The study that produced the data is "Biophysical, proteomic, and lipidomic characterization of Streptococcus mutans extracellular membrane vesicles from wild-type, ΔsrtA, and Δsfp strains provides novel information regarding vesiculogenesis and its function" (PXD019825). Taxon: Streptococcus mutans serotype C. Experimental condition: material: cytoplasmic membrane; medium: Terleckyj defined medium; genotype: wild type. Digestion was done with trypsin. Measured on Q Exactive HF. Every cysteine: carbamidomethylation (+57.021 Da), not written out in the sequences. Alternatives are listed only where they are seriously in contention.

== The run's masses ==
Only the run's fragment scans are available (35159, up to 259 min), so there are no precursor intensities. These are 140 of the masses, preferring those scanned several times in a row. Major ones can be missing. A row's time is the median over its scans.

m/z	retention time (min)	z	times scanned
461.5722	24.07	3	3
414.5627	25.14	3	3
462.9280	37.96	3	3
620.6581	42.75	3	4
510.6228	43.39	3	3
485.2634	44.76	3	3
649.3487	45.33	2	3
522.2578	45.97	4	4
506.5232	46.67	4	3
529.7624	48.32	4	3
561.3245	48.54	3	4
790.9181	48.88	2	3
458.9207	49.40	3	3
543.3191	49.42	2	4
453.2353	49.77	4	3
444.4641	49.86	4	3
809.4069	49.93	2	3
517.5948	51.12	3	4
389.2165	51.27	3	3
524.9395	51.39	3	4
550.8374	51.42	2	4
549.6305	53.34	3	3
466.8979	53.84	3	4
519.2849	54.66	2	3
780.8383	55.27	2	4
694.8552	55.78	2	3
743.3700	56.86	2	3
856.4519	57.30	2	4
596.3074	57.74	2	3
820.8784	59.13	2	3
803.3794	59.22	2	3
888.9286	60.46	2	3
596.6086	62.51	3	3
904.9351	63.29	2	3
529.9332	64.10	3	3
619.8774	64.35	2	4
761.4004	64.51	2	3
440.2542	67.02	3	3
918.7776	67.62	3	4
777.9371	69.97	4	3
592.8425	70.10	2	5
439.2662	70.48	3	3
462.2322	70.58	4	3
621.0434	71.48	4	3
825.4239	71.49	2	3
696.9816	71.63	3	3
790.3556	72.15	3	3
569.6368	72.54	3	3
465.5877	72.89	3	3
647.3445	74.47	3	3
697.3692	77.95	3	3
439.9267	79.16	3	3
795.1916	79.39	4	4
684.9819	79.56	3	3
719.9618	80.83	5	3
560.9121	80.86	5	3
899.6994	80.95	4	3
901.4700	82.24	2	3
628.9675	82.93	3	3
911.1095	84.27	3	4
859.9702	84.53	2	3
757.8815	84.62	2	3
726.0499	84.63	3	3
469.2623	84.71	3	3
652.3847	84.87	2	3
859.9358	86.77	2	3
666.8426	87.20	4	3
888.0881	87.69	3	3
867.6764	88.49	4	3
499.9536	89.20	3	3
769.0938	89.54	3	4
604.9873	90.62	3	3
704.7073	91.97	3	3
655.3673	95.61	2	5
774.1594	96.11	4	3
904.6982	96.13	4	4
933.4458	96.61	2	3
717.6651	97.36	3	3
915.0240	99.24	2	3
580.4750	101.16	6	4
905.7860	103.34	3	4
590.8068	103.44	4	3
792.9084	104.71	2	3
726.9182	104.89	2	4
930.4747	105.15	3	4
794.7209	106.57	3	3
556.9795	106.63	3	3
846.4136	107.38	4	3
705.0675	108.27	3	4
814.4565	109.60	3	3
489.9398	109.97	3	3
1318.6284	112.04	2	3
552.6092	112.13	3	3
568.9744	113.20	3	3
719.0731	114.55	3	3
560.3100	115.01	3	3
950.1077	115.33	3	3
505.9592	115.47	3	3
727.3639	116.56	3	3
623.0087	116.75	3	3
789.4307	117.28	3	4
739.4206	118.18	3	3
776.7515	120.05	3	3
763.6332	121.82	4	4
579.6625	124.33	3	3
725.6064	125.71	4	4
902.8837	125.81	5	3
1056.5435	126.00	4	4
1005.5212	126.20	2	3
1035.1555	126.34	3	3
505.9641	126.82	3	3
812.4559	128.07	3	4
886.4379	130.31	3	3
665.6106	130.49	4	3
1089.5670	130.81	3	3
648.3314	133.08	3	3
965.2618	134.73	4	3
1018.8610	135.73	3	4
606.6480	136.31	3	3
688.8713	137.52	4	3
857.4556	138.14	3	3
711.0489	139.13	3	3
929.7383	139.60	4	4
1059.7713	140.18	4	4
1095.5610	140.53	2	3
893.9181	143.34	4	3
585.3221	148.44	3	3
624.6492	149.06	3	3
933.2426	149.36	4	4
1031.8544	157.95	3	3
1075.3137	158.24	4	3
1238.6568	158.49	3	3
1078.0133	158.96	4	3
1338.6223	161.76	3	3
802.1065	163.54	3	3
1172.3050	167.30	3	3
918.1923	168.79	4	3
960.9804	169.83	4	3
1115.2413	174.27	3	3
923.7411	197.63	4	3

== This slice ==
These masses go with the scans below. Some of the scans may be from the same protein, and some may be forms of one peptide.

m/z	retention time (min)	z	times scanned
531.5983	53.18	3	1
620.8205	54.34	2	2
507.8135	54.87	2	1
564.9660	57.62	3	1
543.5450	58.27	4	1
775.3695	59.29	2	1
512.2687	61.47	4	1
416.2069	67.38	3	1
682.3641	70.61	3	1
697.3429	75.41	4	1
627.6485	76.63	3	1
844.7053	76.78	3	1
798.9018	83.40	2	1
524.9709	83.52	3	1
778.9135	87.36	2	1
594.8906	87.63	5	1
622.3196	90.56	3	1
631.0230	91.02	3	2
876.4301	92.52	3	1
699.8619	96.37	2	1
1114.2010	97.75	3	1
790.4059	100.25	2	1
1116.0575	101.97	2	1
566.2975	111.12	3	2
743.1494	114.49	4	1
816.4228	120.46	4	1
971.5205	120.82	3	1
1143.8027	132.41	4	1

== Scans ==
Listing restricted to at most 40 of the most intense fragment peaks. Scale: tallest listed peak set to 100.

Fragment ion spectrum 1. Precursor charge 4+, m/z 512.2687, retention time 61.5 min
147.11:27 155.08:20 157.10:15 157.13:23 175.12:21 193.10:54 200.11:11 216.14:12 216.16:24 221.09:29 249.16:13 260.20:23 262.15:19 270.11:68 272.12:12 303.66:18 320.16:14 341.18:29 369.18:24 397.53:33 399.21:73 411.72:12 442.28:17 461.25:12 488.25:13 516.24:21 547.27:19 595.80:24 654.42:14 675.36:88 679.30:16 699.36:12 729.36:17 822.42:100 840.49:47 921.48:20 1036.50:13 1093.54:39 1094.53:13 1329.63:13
Annotated peaks: 147.11 is y1, 260.20 is y2, 1329.63 is y11, 729.36 is y12^2, 157.10 is b2, 341.18 is y5-18^2
Shortlist:
#1 GVGYVLKDNASDKYFELK (0.90)

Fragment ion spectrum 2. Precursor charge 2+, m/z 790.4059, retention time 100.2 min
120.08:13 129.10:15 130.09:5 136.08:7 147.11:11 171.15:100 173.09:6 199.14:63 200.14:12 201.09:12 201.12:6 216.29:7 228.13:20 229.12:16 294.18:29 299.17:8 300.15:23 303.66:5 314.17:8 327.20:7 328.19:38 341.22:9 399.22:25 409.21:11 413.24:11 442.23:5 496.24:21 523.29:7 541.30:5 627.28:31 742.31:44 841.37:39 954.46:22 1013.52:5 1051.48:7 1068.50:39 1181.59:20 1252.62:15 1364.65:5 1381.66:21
Annotated peaks: 147.11 is y1, 294.18 is y2, 409.21 is y3, 496.24 is y4, 627.28 is y5, 742.31 is y6, 841.37 is y7, 954.46 is y8, 1068.50 is y9, 1181.59 is y10, 1252.62 is y11, 1381.66 is y12, 199.14 is b2, 328.19 is b3, 399.22 is b4, 129.10 is y1-18, 130.09 is y1-17, 1051.48 is y9-17, 1364.65 is y12-17, 171.15 is a2, 173.09 is int(EA-28), 200.14 is int(LN-28), 201.09 is int(EA), 201.12 is int(VE-28), 228.13 is int(LN), 229.12 is int(VE), 299.17 is int(ALN), 300.15 is int(VEA), 314.17 is int(EAL), 327.20 is int(NLV), 341.22 is int(LNL), 413.24 is int(VEAL), 442.23 is int(NLVD), 120.08 is F immonium
Shortlist:
#1 VVEALNLVDMSDFK (0.99)

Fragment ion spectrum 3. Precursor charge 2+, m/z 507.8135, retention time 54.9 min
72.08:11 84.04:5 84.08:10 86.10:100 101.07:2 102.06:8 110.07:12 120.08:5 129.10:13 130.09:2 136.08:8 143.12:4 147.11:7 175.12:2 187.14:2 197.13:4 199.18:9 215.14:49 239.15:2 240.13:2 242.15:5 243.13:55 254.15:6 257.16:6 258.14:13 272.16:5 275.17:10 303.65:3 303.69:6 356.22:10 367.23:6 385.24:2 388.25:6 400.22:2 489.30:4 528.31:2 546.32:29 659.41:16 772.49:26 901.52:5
Annotated peaks: 147.11 is y1, 275.17 is y2, 388.25 is y3, 489.30 is y4, 546.32 is y5, 659.41 is y6, 772.49 is y7, 901.52 is y8, 243.13 is b2, 356.22 is b3, 129.10 is y1-18, 130.09 is y1-17, 257.16 is y2-18, 258.14 is y2-17, 528.31 is y5-18, 215.14 is a2, 242.15 is int(IQ), 254.15 is int(IGT-18), 272.16 is int(IGT), 385.24 is int(LIGT), 400.22 is int(GTIQ), 84.04 is E-18 immonium, 84.08 is K-17 immonium, 86.10 is L/I immonium, 101.07 is Q immonium, 102.06 is E immonium
Shortlist:
#1 LELIGTIQK (0.99)

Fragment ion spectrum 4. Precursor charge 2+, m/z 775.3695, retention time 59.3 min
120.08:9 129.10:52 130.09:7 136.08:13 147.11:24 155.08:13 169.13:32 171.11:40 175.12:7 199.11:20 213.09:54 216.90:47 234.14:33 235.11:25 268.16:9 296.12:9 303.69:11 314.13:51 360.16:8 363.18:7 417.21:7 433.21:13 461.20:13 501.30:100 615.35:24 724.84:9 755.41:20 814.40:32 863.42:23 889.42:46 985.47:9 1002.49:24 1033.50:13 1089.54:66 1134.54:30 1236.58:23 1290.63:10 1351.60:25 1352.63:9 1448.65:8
Annotated peaks: 147.11 is y1, 234.14 is y2, 501.30 is y5, 615.35 is y6, 889.42 is y8, 1002.49 is y9, 1089.54 is y10, 1236.58 is y11, 724.84 is y13^2, 199.11 is b2, 314.13 is b3, 461.20 is b4, 129.10 is y1-18, 130.09 is y1-17, 985.47 is y9-17, 296.12 is b3-18, 171.11 is a2, 155.08 is int(PG), 213.09 is int(PD), 235.11 is int(FS), 268.16 is int(PGL), 360.16 is int(PDF), 120.08 is F immonium
Shortlist:
#1 TPDFSINCNPGLSK (0.99)

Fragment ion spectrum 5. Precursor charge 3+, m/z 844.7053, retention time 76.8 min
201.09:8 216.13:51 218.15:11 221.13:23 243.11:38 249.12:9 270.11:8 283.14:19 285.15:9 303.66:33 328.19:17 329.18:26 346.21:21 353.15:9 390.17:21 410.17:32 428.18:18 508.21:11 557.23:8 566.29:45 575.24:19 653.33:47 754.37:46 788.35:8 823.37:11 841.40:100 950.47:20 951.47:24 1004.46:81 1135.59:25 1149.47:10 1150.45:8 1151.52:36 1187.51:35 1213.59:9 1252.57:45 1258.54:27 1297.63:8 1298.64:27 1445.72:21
Annotated peaks: 218.15 is y2, 346.21 is y3, 566.29 is y5, 653.33 is y6, 754.37 is y7, 841.40 is y8, 1004.46 is y9, 1151.52 is y10, 1252.57 is y11, 201.09 is b2, 1149.47 is b12, 328.19 is y3-18, 329.18 is y3-17, 270.11 is b3-18, 428.18 is b5-18, 575.24 is b6-18, 788.35 is b8-18, 221.13 is int(TF-28), 249.12 is int(TF)
Shortlist:
#1 EASTGFVNDGNGMTFYSTSGYQAK (0.90)

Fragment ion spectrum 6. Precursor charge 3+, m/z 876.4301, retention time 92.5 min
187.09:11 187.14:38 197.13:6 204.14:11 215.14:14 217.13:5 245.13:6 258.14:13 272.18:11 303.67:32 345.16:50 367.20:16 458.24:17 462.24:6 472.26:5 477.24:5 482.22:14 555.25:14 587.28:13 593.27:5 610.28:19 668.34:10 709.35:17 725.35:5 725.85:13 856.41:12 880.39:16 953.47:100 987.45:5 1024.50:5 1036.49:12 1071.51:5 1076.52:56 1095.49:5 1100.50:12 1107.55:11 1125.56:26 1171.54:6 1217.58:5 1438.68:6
Annotated peaks: 204.14 is y2, 367.20 is y3, 482.22 is y4, 610.28 is y5, 709.35 is y6, 856.41 is y7, 953.47 is y8, 477.24 is y8^2, 1100.50 is y9, 1171.54 is y10, 345.16 is b3, 458.24 is b4, 1024.50 is b9, 1125.56 is b10, 1076.52 is y19-18^2, 1107.55 is b10-18, 187.14 is int(IT-28), 197.13 is int(IT-18), 215.14 is int(IT), 217.13 is int(PF-28), 245.13 is int(PF), 587.28 is int(PFVQD)
Shortlist:
#1 SAWIITTHNTPSFAM[Oxidation]PFVQDYGK (0.90)

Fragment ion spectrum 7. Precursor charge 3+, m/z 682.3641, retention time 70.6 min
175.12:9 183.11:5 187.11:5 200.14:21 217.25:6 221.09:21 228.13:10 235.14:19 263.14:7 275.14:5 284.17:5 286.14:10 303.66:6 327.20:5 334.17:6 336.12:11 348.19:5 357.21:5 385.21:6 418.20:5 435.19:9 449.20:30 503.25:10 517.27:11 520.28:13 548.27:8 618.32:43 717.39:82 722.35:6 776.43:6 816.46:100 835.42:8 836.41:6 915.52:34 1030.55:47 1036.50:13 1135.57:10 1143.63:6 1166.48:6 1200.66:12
Annotated peaks: 348.19 is y3, 776.43 is y7, 722.35 is b6, 835.42 is b7, 517.27 is b9^2, 275.14 is b2-17, 717.39 is b13-18^2
Shortlist:
#1 KYTQSNIPTAYALMLSNK as its M+2 isotope (0.50)

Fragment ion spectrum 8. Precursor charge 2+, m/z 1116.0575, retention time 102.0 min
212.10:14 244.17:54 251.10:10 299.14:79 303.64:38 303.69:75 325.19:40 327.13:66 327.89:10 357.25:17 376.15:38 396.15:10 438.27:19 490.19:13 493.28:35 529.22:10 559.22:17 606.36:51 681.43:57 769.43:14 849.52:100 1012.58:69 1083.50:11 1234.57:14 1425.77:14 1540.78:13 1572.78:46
Annotated peaks: 244.17 is y2, 357.25 is y3, 681.43 is y6, 849.52 is y8, 1012.58 is y9, 1425.77 is y13, 1540.78 is y14, 327.13 is b2, 490.19 is b3, 559.22 is b4-18, 299.14 is a2, 212.10 is int(PN), 251.10 is int(YS), 325.19 is int(PNL), 438.27 is int(PNLL), 493.28 is int(PAPNL), 606.36 is int(PAPNLL)
Shortlist:
#1 YYYSIDGENIYPAPNLLPK as its M+1 isotope (0.90)

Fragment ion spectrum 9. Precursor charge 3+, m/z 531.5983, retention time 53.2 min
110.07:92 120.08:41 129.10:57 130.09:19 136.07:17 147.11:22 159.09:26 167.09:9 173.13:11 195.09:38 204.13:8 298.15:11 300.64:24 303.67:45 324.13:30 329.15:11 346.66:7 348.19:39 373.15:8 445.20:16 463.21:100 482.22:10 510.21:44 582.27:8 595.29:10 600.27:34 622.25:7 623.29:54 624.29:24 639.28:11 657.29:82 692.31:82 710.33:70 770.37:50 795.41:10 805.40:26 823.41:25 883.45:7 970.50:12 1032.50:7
Annotated peaks: 147.11 is y1, 204.13 is y2, 348.19 is y4, 463.21 is y5, 600.27 is y6, 300.64 is y6^2, 657.29 is y7, 329.15 is y7^2, 770.37 is y8, 883.45 is y9, 970.50 is y10, 195.09 is b2, 324.13 is b3, 510.21 is b4, 623.29 is b5, 710.33 is b6, 823.41 is b7, 129.10 is y1-18, 130.09 is y1-17, 445.20 is y5-18, 582.27 is y6-18, 639.28 is y7-18, 692.31 is b6-18, 346.66 is b6-18^2, 805.40 is b7-18, 167.09 is a2, 482.22 is a4, 595.29 is a5, 795.41 is a7, 373.15 is int(GEW), 110.07 is H immonium, 159.09 is W immonium
Shortlist:
#1 HGEWLSIIGHN[Deamidated]GSGK (0.99)

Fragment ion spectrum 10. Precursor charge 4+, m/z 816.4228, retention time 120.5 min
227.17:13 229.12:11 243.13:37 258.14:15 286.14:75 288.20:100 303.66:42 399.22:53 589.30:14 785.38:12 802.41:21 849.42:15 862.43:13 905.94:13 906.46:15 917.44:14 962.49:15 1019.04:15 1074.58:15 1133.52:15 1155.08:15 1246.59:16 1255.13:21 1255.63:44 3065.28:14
Annotated peaks: 288.20 is y2, 589.30 is y4, 802.41 is y6, 917.44 is y7, 1133.52 is y9, 1246.59 is y10, 849.42 is y14^2, 962.49 is y16^2, 1019.04 is y17^2, 1155.08 is y20^2, 1255.13 is y22^2, 227.17 is b2, 399.22 is b4, 229.12 is int(ID), 243.13 is int(LE), 286.14 is int(IDG), 1255.63 is y22^2+i
Shortlist:
#1 LIDGLLEAESGQILIEGHKLSEDNVWDIR (0.90)

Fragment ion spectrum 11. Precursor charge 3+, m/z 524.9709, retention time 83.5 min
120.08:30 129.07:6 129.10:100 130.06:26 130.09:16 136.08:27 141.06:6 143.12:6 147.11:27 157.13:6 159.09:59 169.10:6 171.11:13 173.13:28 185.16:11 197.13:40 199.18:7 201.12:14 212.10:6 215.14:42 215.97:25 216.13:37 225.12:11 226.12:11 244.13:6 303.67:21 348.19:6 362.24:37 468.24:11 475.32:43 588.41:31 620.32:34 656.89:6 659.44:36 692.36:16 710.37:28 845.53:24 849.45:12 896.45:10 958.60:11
Annotated peaks: 147.11 is y1, 362.24 is y3, 475.32 is y4, 588.41 is y5, 659.44 is y6, 845.53 is y7, 958.60 is y8, 129.10 is y1-18, 130.09 is y1-17, 656.89 is y11-18^2, 225.12 is b2-18, 710.37 is b6-18, 896.45 is b7-18, 215.14 is a2, 173.13 is int(IS-28), 201.12 is int(IS), 216.13 is int(SK), 244.13 is int(DK), 159.09 is W immonium
Shortlist:
#1 ELEDKLWALISKK (0.99)

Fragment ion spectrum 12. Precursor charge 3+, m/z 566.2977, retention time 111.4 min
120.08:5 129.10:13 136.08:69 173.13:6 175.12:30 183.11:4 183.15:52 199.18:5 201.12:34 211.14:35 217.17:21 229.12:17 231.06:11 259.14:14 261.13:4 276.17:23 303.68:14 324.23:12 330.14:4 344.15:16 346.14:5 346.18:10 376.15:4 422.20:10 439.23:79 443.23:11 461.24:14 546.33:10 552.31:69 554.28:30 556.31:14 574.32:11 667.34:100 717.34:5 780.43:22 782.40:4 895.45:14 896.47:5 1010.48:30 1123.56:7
Annotated peaks: 667.34 is y6, 780.43 is y7, 129.10 is y1-18, 554.28 is y10-17^2, 136.08 is Y immonium
Shortlist:
#1 KDSEIKN[Deamidated]TLYAANTK (0.50)
#2 KDSEIKNTLYAANTK as its M+1 isotope (0.10)
The extra dalton could be deamidation or an isotope peak.

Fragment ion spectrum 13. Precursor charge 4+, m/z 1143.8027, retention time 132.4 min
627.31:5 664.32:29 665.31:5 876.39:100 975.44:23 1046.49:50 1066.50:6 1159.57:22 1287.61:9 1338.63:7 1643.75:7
Annotated peaks: 664.32 is y4, 876.39 is y6, 975.44 is y7, 1046.49 is y8, 1159.57 is y9, 1287.61 is y10, 627.31 is b12^2, 1066.50 is b10-17
Shortlist:
#1 QLVQAYHDAGIGVIMDVVYNHTYSSTDSAFQLAVPDYYYR as its M+2 isotope (0.50)
#2 QLVQAYHDAGIGVIMDVVYN[Deamidated]HTYSSTDSAFQLAVPDYYYR as its M+1 isotope (0.05)
The extra dalton could be deamidation or an isotope peak.

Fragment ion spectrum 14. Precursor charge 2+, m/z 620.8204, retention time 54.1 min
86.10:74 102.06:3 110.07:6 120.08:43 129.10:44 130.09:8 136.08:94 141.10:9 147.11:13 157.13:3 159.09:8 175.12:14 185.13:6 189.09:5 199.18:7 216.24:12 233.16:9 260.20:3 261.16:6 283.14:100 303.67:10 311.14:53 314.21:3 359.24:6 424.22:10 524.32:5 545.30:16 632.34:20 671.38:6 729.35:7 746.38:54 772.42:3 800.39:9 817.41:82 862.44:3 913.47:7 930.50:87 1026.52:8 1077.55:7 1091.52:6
Annotated peaks: 175.12 is y1, 359.24 is y3, 545.30 is y5, 632.34 is y6, 746.38 is y7, 817.41 is y8, 930.50 is y9, 311.14 is b2, 424.22 is b3, 729.35 is y7-17, 800.39 is y8-17, 913.47 is y9-17, 283.14 is a2, 157.13 is int(LA-28), 185.13 is int(LA), 233.16 is int(FL-28), 261.16 is int(FL), 86.10 is L/I immonium, 102.06 is E immonium, 120.08 is F immonium, 136.08 is Y immonium
Shortlist:
#1 YFLANSGELAR (0.99)

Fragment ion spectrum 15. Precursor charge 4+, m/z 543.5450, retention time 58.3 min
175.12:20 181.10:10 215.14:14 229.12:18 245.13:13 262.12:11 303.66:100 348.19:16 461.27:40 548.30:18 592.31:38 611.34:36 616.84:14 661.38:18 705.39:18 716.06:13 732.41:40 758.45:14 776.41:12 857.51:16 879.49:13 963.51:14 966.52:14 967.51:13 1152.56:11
Annotated peaks: 348.19 is y3, 461.27 is y4, 592.31 is y5, 705.39 is y6, 616.84 is b11^2
Shortlist:
#1 KKYTQSNIPTAYALMLSNK (0.90)

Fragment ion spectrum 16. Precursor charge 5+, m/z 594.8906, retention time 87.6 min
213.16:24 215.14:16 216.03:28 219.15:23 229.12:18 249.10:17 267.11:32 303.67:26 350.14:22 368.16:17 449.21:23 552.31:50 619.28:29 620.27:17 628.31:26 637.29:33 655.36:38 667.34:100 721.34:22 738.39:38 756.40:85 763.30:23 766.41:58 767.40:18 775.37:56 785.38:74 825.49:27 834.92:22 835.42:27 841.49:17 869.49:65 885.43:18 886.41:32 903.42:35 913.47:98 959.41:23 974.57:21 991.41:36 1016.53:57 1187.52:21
Annotated peaks: 628.31 is y5, 775.37 is y6, 903.42 is y7, 1016.53 is y8, 835.42 is y21^3, 267.11 is b2, 368.16 is b3, 619.28 is b16^3, 885.43 is y7-18, 886.41 is y7-17, 249.10 is b2-18, 350.14 is b3-18, 449.21 is b4-18, 637.29 is b6-18
Shortlist:
#1 EHTVSTLDLYAEHFDPVLQFNETHK (0.90)
Likely also present: VRVNADTIFVDYLTR, 3+, precursor 594.66. Ions: 552.31 is y4, 655.36 is b6, 667.34 is y5, 756.40 is b7, 766.41 is y6, 869.49 is b8, 913.47 is y7

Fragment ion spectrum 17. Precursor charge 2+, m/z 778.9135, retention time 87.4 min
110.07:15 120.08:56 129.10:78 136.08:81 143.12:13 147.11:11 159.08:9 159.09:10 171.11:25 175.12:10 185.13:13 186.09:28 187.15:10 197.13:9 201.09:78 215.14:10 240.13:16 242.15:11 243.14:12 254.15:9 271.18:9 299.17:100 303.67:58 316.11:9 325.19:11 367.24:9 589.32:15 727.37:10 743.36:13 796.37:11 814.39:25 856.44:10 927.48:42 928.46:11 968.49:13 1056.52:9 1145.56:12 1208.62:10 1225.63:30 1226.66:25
Annotated peaks: 589.32 is y5, 1145.56 is y10, 171.11 is b2, 299.17 is b3, 727.37 is b7, 968.49 is b9, 1225.63 is b11, 201.09 is y2-18, 927.48 is y8-18, 928.46 is y8-17, 1056.52 is y9-18, 1208.62 is b11-17, 143.12 is a2, 271.18 is a3, 185.13 is int(LA), 215.14 is int(EI-28), 242.15 is int(QL), 243.14 is int(EI), 316.11 is int(AED)
Shortlist:
#1 LGQLAEDIQKEIEA (0.90)

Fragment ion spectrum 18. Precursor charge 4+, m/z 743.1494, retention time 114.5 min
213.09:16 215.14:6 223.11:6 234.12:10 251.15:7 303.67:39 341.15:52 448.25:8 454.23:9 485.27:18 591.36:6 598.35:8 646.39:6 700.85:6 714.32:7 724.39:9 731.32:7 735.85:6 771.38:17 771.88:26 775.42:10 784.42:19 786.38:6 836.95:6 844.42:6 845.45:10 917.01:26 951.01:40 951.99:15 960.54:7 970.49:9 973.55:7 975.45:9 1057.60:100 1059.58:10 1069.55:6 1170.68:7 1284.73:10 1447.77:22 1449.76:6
Annotated peaks: 448.25 is y4, 646.39 is y6, 775.42 is y7, 960.54 is y9, 1057.60 is y10, 1170.68 is y11, 1284.73 is y12, 1447.77 is y13, 724.39 is y13^2, 951.01 is y17^2, 485.27 is b5, 598.35 is b6, 784.42 is b8, 970.49 is b9, 1069.55 is b10, 213.09 is int(PD), 341.15 is int(PDQ), 454.23 is int(PDQI)
Shortlist:
#1 SGIQVIADWVPDQIYNLPGKEVVTATR (0.99)

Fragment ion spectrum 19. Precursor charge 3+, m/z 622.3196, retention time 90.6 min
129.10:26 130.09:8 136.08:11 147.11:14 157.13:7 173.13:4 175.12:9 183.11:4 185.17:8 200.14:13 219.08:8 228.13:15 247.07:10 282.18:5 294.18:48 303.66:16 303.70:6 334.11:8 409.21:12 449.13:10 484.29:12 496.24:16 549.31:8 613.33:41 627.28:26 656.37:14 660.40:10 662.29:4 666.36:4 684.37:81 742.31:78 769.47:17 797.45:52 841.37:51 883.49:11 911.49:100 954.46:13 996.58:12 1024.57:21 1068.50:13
Relative to scan 2, this peptide measures about 285.14 Da heavier. Shared peaks include scan 2's y2, y3, y4, y5, y6, y7, y8 and y9. Shifted by that mass: scan 2's b2 to 484.29 (b4 here), b3 to 613.33 (b5 here), b4 to 684.37 (b6 here).
Annotated peaks: 147.11 is y1, 294.18 is y2, 409.21 is y3, 496.24 is y4, 627.28 is y5, 742.31 is y6, 841.37 is y7, 954.46 is y8, 1068.50 is y9, 484.29 is b4, 613.33 is b5, 684.37 is b6, 797.45 is b7, 911.49 is b8, 1024.57 is b9, 129.10 is y1-18, 130.09 is y1-17, 666.36 is b6-18, 656.37 is a6, 883.49 is a8, 996.58 is a9, 200.14 is int(LN-28), 219.08 is int(MS), 228.13 is int(LN), 247.07 is int(DM), 334.11 is int(DMS), 449.13 is int(DMSD)
Shortlist:
#1 ERVVEALNLVDMSDFK (0.99)

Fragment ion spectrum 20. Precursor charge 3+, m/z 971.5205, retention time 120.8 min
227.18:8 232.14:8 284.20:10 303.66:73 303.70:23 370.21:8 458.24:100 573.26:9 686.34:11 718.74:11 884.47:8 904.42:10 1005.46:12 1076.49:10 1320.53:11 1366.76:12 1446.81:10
Annotated peaks: 232.14 is y2, 458.24 is y4, 573.26 is y5, 686.34 is y6, 904.42 is y8, 1005.46 is y9, 1076.49 is y10, 284.20 is b3, 1366.76 is b14, 227.18 is int(II)
Shortlist:
#1 VAIAGAVAM[Oxidation]RPSIIILDEATSMLDPEGR (0.90)

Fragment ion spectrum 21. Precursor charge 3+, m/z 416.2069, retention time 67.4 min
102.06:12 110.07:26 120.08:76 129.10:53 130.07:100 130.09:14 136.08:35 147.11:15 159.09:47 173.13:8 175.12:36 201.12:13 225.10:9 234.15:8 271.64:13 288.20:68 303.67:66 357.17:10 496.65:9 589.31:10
Annotated peaks: 175.12 is y1, 288.20 is y2, 589.31 is y4, 201.12 is b2, 173.13 is a2, 102.06 is E immonium, 159.09 is W immonium
Shortlist:
#1 LSEDNVWDIR (0.90)

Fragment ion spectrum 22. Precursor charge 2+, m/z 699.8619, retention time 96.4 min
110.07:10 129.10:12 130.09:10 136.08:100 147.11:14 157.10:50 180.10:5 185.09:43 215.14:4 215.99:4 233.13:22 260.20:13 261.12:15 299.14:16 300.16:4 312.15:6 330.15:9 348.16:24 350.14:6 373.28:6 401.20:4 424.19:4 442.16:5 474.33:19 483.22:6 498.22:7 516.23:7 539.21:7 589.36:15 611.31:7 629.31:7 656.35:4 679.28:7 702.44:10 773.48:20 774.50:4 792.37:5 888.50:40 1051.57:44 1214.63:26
Annotated peaks: 147.11 is y1, 260.20 is y2, 373.28 is y3, 474.33 is y4, 589.36 is y5, 702.44 is y6, 773.48 is y7, 888.50 is y8, 1051.57 is y9, 1214.63 is y10, 656.35 is y11^2, 185.09 is b2, 348.16 is b3, 129.10 is y1-18, 130.09 is y1-17, 330.15 is b3-18, 157.10 is a2, 215.14 is int(TL), 233.13 is int(PY-28), 261.12 is int(PY), 300.16 is int(DAI), 350.14 is int(YDA), 401.20 is int(AIDT), 424.19 is int(PYY), 442.16 is int(YYD), 539.21 is int(PYYD), 136.08 is Y immonium
Shortlist:
#1 SPYYDAIDTLLK (0.99)

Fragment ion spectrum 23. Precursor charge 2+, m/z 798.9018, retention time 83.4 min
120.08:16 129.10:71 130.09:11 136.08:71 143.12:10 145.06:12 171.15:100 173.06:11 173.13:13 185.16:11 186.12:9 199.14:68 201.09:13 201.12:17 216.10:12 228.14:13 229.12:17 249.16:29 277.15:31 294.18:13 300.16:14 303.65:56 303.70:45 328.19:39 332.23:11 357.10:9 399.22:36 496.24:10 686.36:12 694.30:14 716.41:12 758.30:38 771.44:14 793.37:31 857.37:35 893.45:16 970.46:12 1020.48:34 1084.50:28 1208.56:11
Annotated peaks: 294.18 is y2, 496.24 is y4, 758.30 is y6, 857.37 is y7, 970.46 is y8, 1084.50 is y9, 199.14 is b2, 328.19 is b3, 399.22 is b4, 129.10 is y1-18, 130.09 is y1-17, 277.15 is y2-17, 793.37 is y7-64, 171.15 is a2, 201.09 is int(EA), 201.12 is int(VE-28), 228.14 is int(LN), 229.12 is int(VE), 300.16 is int(VEA), 120.08 is F immonium
Shortlist:
#1 VVEALNLVDM[Oxidation]SDFK as its M+1 isotope (0.99)

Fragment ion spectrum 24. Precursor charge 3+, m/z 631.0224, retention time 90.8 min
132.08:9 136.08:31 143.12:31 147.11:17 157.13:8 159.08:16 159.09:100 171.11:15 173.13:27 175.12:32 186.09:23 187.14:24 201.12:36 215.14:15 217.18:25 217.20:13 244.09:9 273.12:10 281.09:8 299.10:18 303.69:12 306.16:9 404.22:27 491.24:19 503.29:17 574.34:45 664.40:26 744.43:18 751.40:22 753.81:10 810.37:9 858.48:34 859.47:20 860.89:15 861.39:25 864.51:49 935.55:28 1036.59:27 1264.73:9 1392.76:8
Annotated peaks: 147.11 is y1, 664.40 is y5, 864.51 is y7, 935.55 is y8, 1036.59 is y9, 1392.76 is y12, 201.12 is b2, 744.43 is y13-18^2, 173.13 is a2, 273.12 is int(SGQ)
Shortlist:
#1 LSGQLENLTATVFELKK (0.90)

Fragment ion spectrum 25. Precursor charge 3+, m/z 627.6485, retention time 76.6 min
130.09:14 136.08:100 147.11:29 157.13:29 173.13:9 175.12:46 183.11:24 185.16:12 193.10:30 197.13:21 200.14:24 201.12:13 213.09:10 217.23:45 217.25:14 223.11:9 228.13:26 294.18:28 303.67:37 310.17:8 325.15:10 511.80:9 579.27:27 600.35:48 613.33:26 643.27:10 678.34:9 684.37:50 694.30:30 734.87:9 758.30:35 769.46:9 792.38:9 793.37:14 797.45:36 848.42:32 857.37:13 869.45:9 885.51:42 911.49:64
Relative to scan 19, the neutral mass is about 15.99 Da heavier. The peaks in common include that scan's b5, b6, b7, b8, y1 and y2. Moved by the same mass: that scan's y5 to 643.27, y6 to 758.30, y7 to 857.37.
Annotated peaks: 147.11 is y1, 294.18 is y2, 643.27 is y5, 758.30 is y6, 857.37 is y7, 613.33 is b5, 684.37 is b6, 797.45 is b7, 911.49 is b8, 130.09 is y1-17, 579.27 is y5-64, 694.30 is y6-64, 793.37 is y7-64, 769.46 is a7
Shortlist:
#1 ERVVEALNLVDM[Oxidation]SDFK (0.90)

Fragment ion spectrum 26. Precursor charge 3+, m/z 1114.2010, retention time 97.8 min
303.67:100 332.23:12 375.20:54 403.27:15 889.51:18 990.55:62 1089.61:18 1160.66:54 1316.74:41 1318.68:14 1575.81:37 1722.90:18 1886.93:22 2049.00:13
Annotated peaks: 332.23 is y3, 403.27 is y4, 889.51 is y9, 990.55 is y10, 1089.61 is y11, 1160.66 is y12, 1316.74 is y14, 1575.81 is y17, 1722.90 is y18, 2049.00 is y20
Shortlist:
#1 DIFATDSQNNWYYFGSDGVAVTGSQTIAGKK (0.45)
#2 NIFATDSQNNWYYFGSDGVAVTGSQTIAGKK as its M+1 isotope (0.45)
Different peptides fit this precursor.

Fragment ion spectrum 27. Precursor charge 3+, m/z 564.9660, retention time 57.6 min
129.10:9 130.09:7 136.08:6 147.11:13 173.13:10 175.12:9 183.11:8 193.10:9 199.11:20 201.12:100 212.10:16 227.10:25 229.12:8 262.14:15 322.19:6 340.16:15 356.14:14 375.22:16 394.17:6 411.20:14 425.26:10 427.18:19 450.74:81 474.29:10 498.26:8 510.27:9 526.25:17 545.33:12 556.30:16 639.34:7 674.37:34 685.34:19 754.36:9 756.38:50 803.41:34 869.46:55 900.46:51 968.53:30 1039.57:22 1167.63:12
Annotated peaks: 175.12 is y1, 425.26 is y3, 556.30 is y4, 685.34 is y5, 756.38 is y6, 869.46 is y7, 968.53 is y8, 1039.57 is y9, 1167.63 is y10, 201.12 is b2, 183.11 is b2-18, 173.13 is a2, 212.10 is int(NP), 340.16 is int(PNQ), 411.20 is int(PNQA), 510.27 is int(PNQAV)
Shortlist:
#1 LSNPNQAVIAEMHIR (0.99)
Likely also present: DLPEEAVLDK, 2+, precursor 564.79. Ions: 147.11 is y1, 229.12 is b2, 262.14 is y2, 375.22 is y3, 474.29 is y4, 545.33 is y5, 674.37 is y6, 754.36 is b7, 803.41 is y7, 900.46 is y8

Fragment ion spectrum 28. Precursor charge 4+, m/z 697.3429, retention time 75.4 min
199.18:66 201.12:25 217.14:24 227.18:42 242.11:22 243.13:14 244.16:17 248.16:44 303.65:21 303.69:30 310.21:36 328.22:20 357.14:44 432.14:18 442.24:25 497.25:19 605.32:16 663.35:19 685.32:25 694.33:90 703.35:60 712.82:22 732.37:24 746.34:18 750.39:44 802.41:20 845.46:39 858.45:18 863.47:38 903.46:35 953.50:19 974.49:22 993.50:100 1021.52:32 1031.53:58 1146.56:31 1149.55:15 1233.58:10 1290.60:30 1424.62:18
Annotated peaks: 248.16 is y2, 605.32 is y5, 993.50 is y8, 497.25 is y8^2, 1424.62 is y12, 712.82 is y12^2, 663.35 is b6, 750.39 is b7, 863.47 is b8, 732.37 is b7-18, 845.46 is b8-18, 432.14 is int(SDND), 746.34 is int(PQYNKD)
Shortlist:
#1 NAINHLSILEAWSDNDPQYNKDTK (0.90)

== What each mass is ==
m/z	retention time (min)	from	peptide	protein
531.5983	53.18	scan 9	HGEWLSIIGHN[Deamidated]GSGK	ecfA1
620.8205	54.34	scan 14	YFLANSGELAR	gtfD
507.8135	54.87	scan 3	LELIGTIQK	ecfA1
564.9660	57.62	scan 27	LSNPNQAVIAEMHIR	pulA
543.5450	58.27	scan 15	KKYTQSNIPTAYALMLSNK	gtfD
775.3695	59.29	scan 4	TPDFSINCNPGLSK	pulA
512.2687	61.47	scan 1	GVGYVLKDNASDKYFELK	gtfD
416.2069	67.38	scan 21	LSEDNVWDIR	ecfA1
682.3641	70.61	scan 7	KYTQSNIPTAYALMLSNK as its M+2 isotope (only a guess)	gtfD, if the peptide is right
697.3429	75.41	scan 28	NAINHLSILEAWSDNDPQYNKDTK	gtfD
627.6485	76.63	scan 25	ERVVEALNLVDM[Oxidation]SDFK	ecfA1
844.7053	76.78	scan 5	EASTGFVNDGNGMTFYSTSGYQAK	gtfD
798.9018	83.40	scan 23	VVEALNLVDM[Oxidation]SDFK as its M+1 isotope	ecfA1
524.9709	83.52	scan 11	ELEDKLWALISKK	ecfA1
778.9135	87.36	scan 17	LGQLAEDIQKEIEA	HIT family protein (A0AAX1K104)
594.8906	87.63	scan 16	EHTVSTLDLYAEHFDPVLQFNETHK	NAD(P)H-dependent oxidoreductase (A0AAX1K3W6)
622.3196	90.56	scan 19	ERVVEALNLVDMSDFK	ecfA1
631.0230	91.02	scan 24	LSGQLENLTATVFELKK	pulA
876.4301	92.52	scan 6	SAWIITTHNTPSFAM[Oxidation]PFVQDYGK	NAD(P)H-dependent oxidoreductase (A0AAX1K3W6)
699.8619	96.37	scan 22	SPYYDAIDTLLK	gtfD
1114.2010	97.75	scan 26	DIFATDSQNNWYYFGSDGVAVTGSQTIAGKK (only a guess)	gtfD (or a close relative), if the peptide is right
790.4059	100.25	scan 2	VVEALNLVDMSDFK	ecfA1
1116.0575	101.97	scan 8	YYYSIDGENIYPAPNLLPK as its M+1 isotope	Septum formation initiator family protein (A0AAX1K1V6)
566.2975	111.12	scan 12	KDSEIKN[Deamidated]TLYAANTK (only a guess)	gtfD, if the peptide is right
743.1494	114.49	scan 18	SGIQVIADWVPDQIYNLPGKEVVTATR	gtfD
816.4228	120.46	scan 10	LIDGLLEAESGQILIEGHKLSEDNVWDIR	ecfA1
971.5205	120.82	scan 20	VAIAGAVAM[Oxidation]RPSIIILDEATSMLDPEGR	ecfA1
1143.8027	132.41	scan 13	QLVQAYHDAGIGVIMDVVYNHTYSSTDSAFQLAVPDYYYR as its M+2 isotope (uncertain)	pulA, if the peptide is right

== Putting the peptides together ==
- Scans 1, 5, 14, 15, 18, 22 and 28: 7 peptides of Glucosyltransferase-S (gtfD, P49331). These scans cover residues 494-517, 629-647, 670-681, 953-979, 1062-1079, 1093-1116 and 1300-1310 of its 1462 residues. Scans 7, 12 and 26 may belong here too.
- Scans 2, 3, 9, 10, 11, 19, 20, 21, 23 and 25: 8 peptides of Energy-coupling factor transporter ATP-binding protein EcfA1 (ecfA1, Q8DRR9). These scans cover residues 33-47, 53-81, 120-135, 150-186 and 268-280 of its 280 residues.
- Scans 4, 24 and 27: 3 peptides of pullulanase (pulA, A0AAX1K2T8). These scans cover residues 71-84, 263-277 and 755-771 of its 771 residues. Scan 13 may belong here too.
- Scans 6 and 16: 2 peptides of NAD(P)H-dependent oxidoreductase (IGS65_001545, A0AAX1K3W6). These scans cover residues 30-54 and 121-143 of its 188 residues.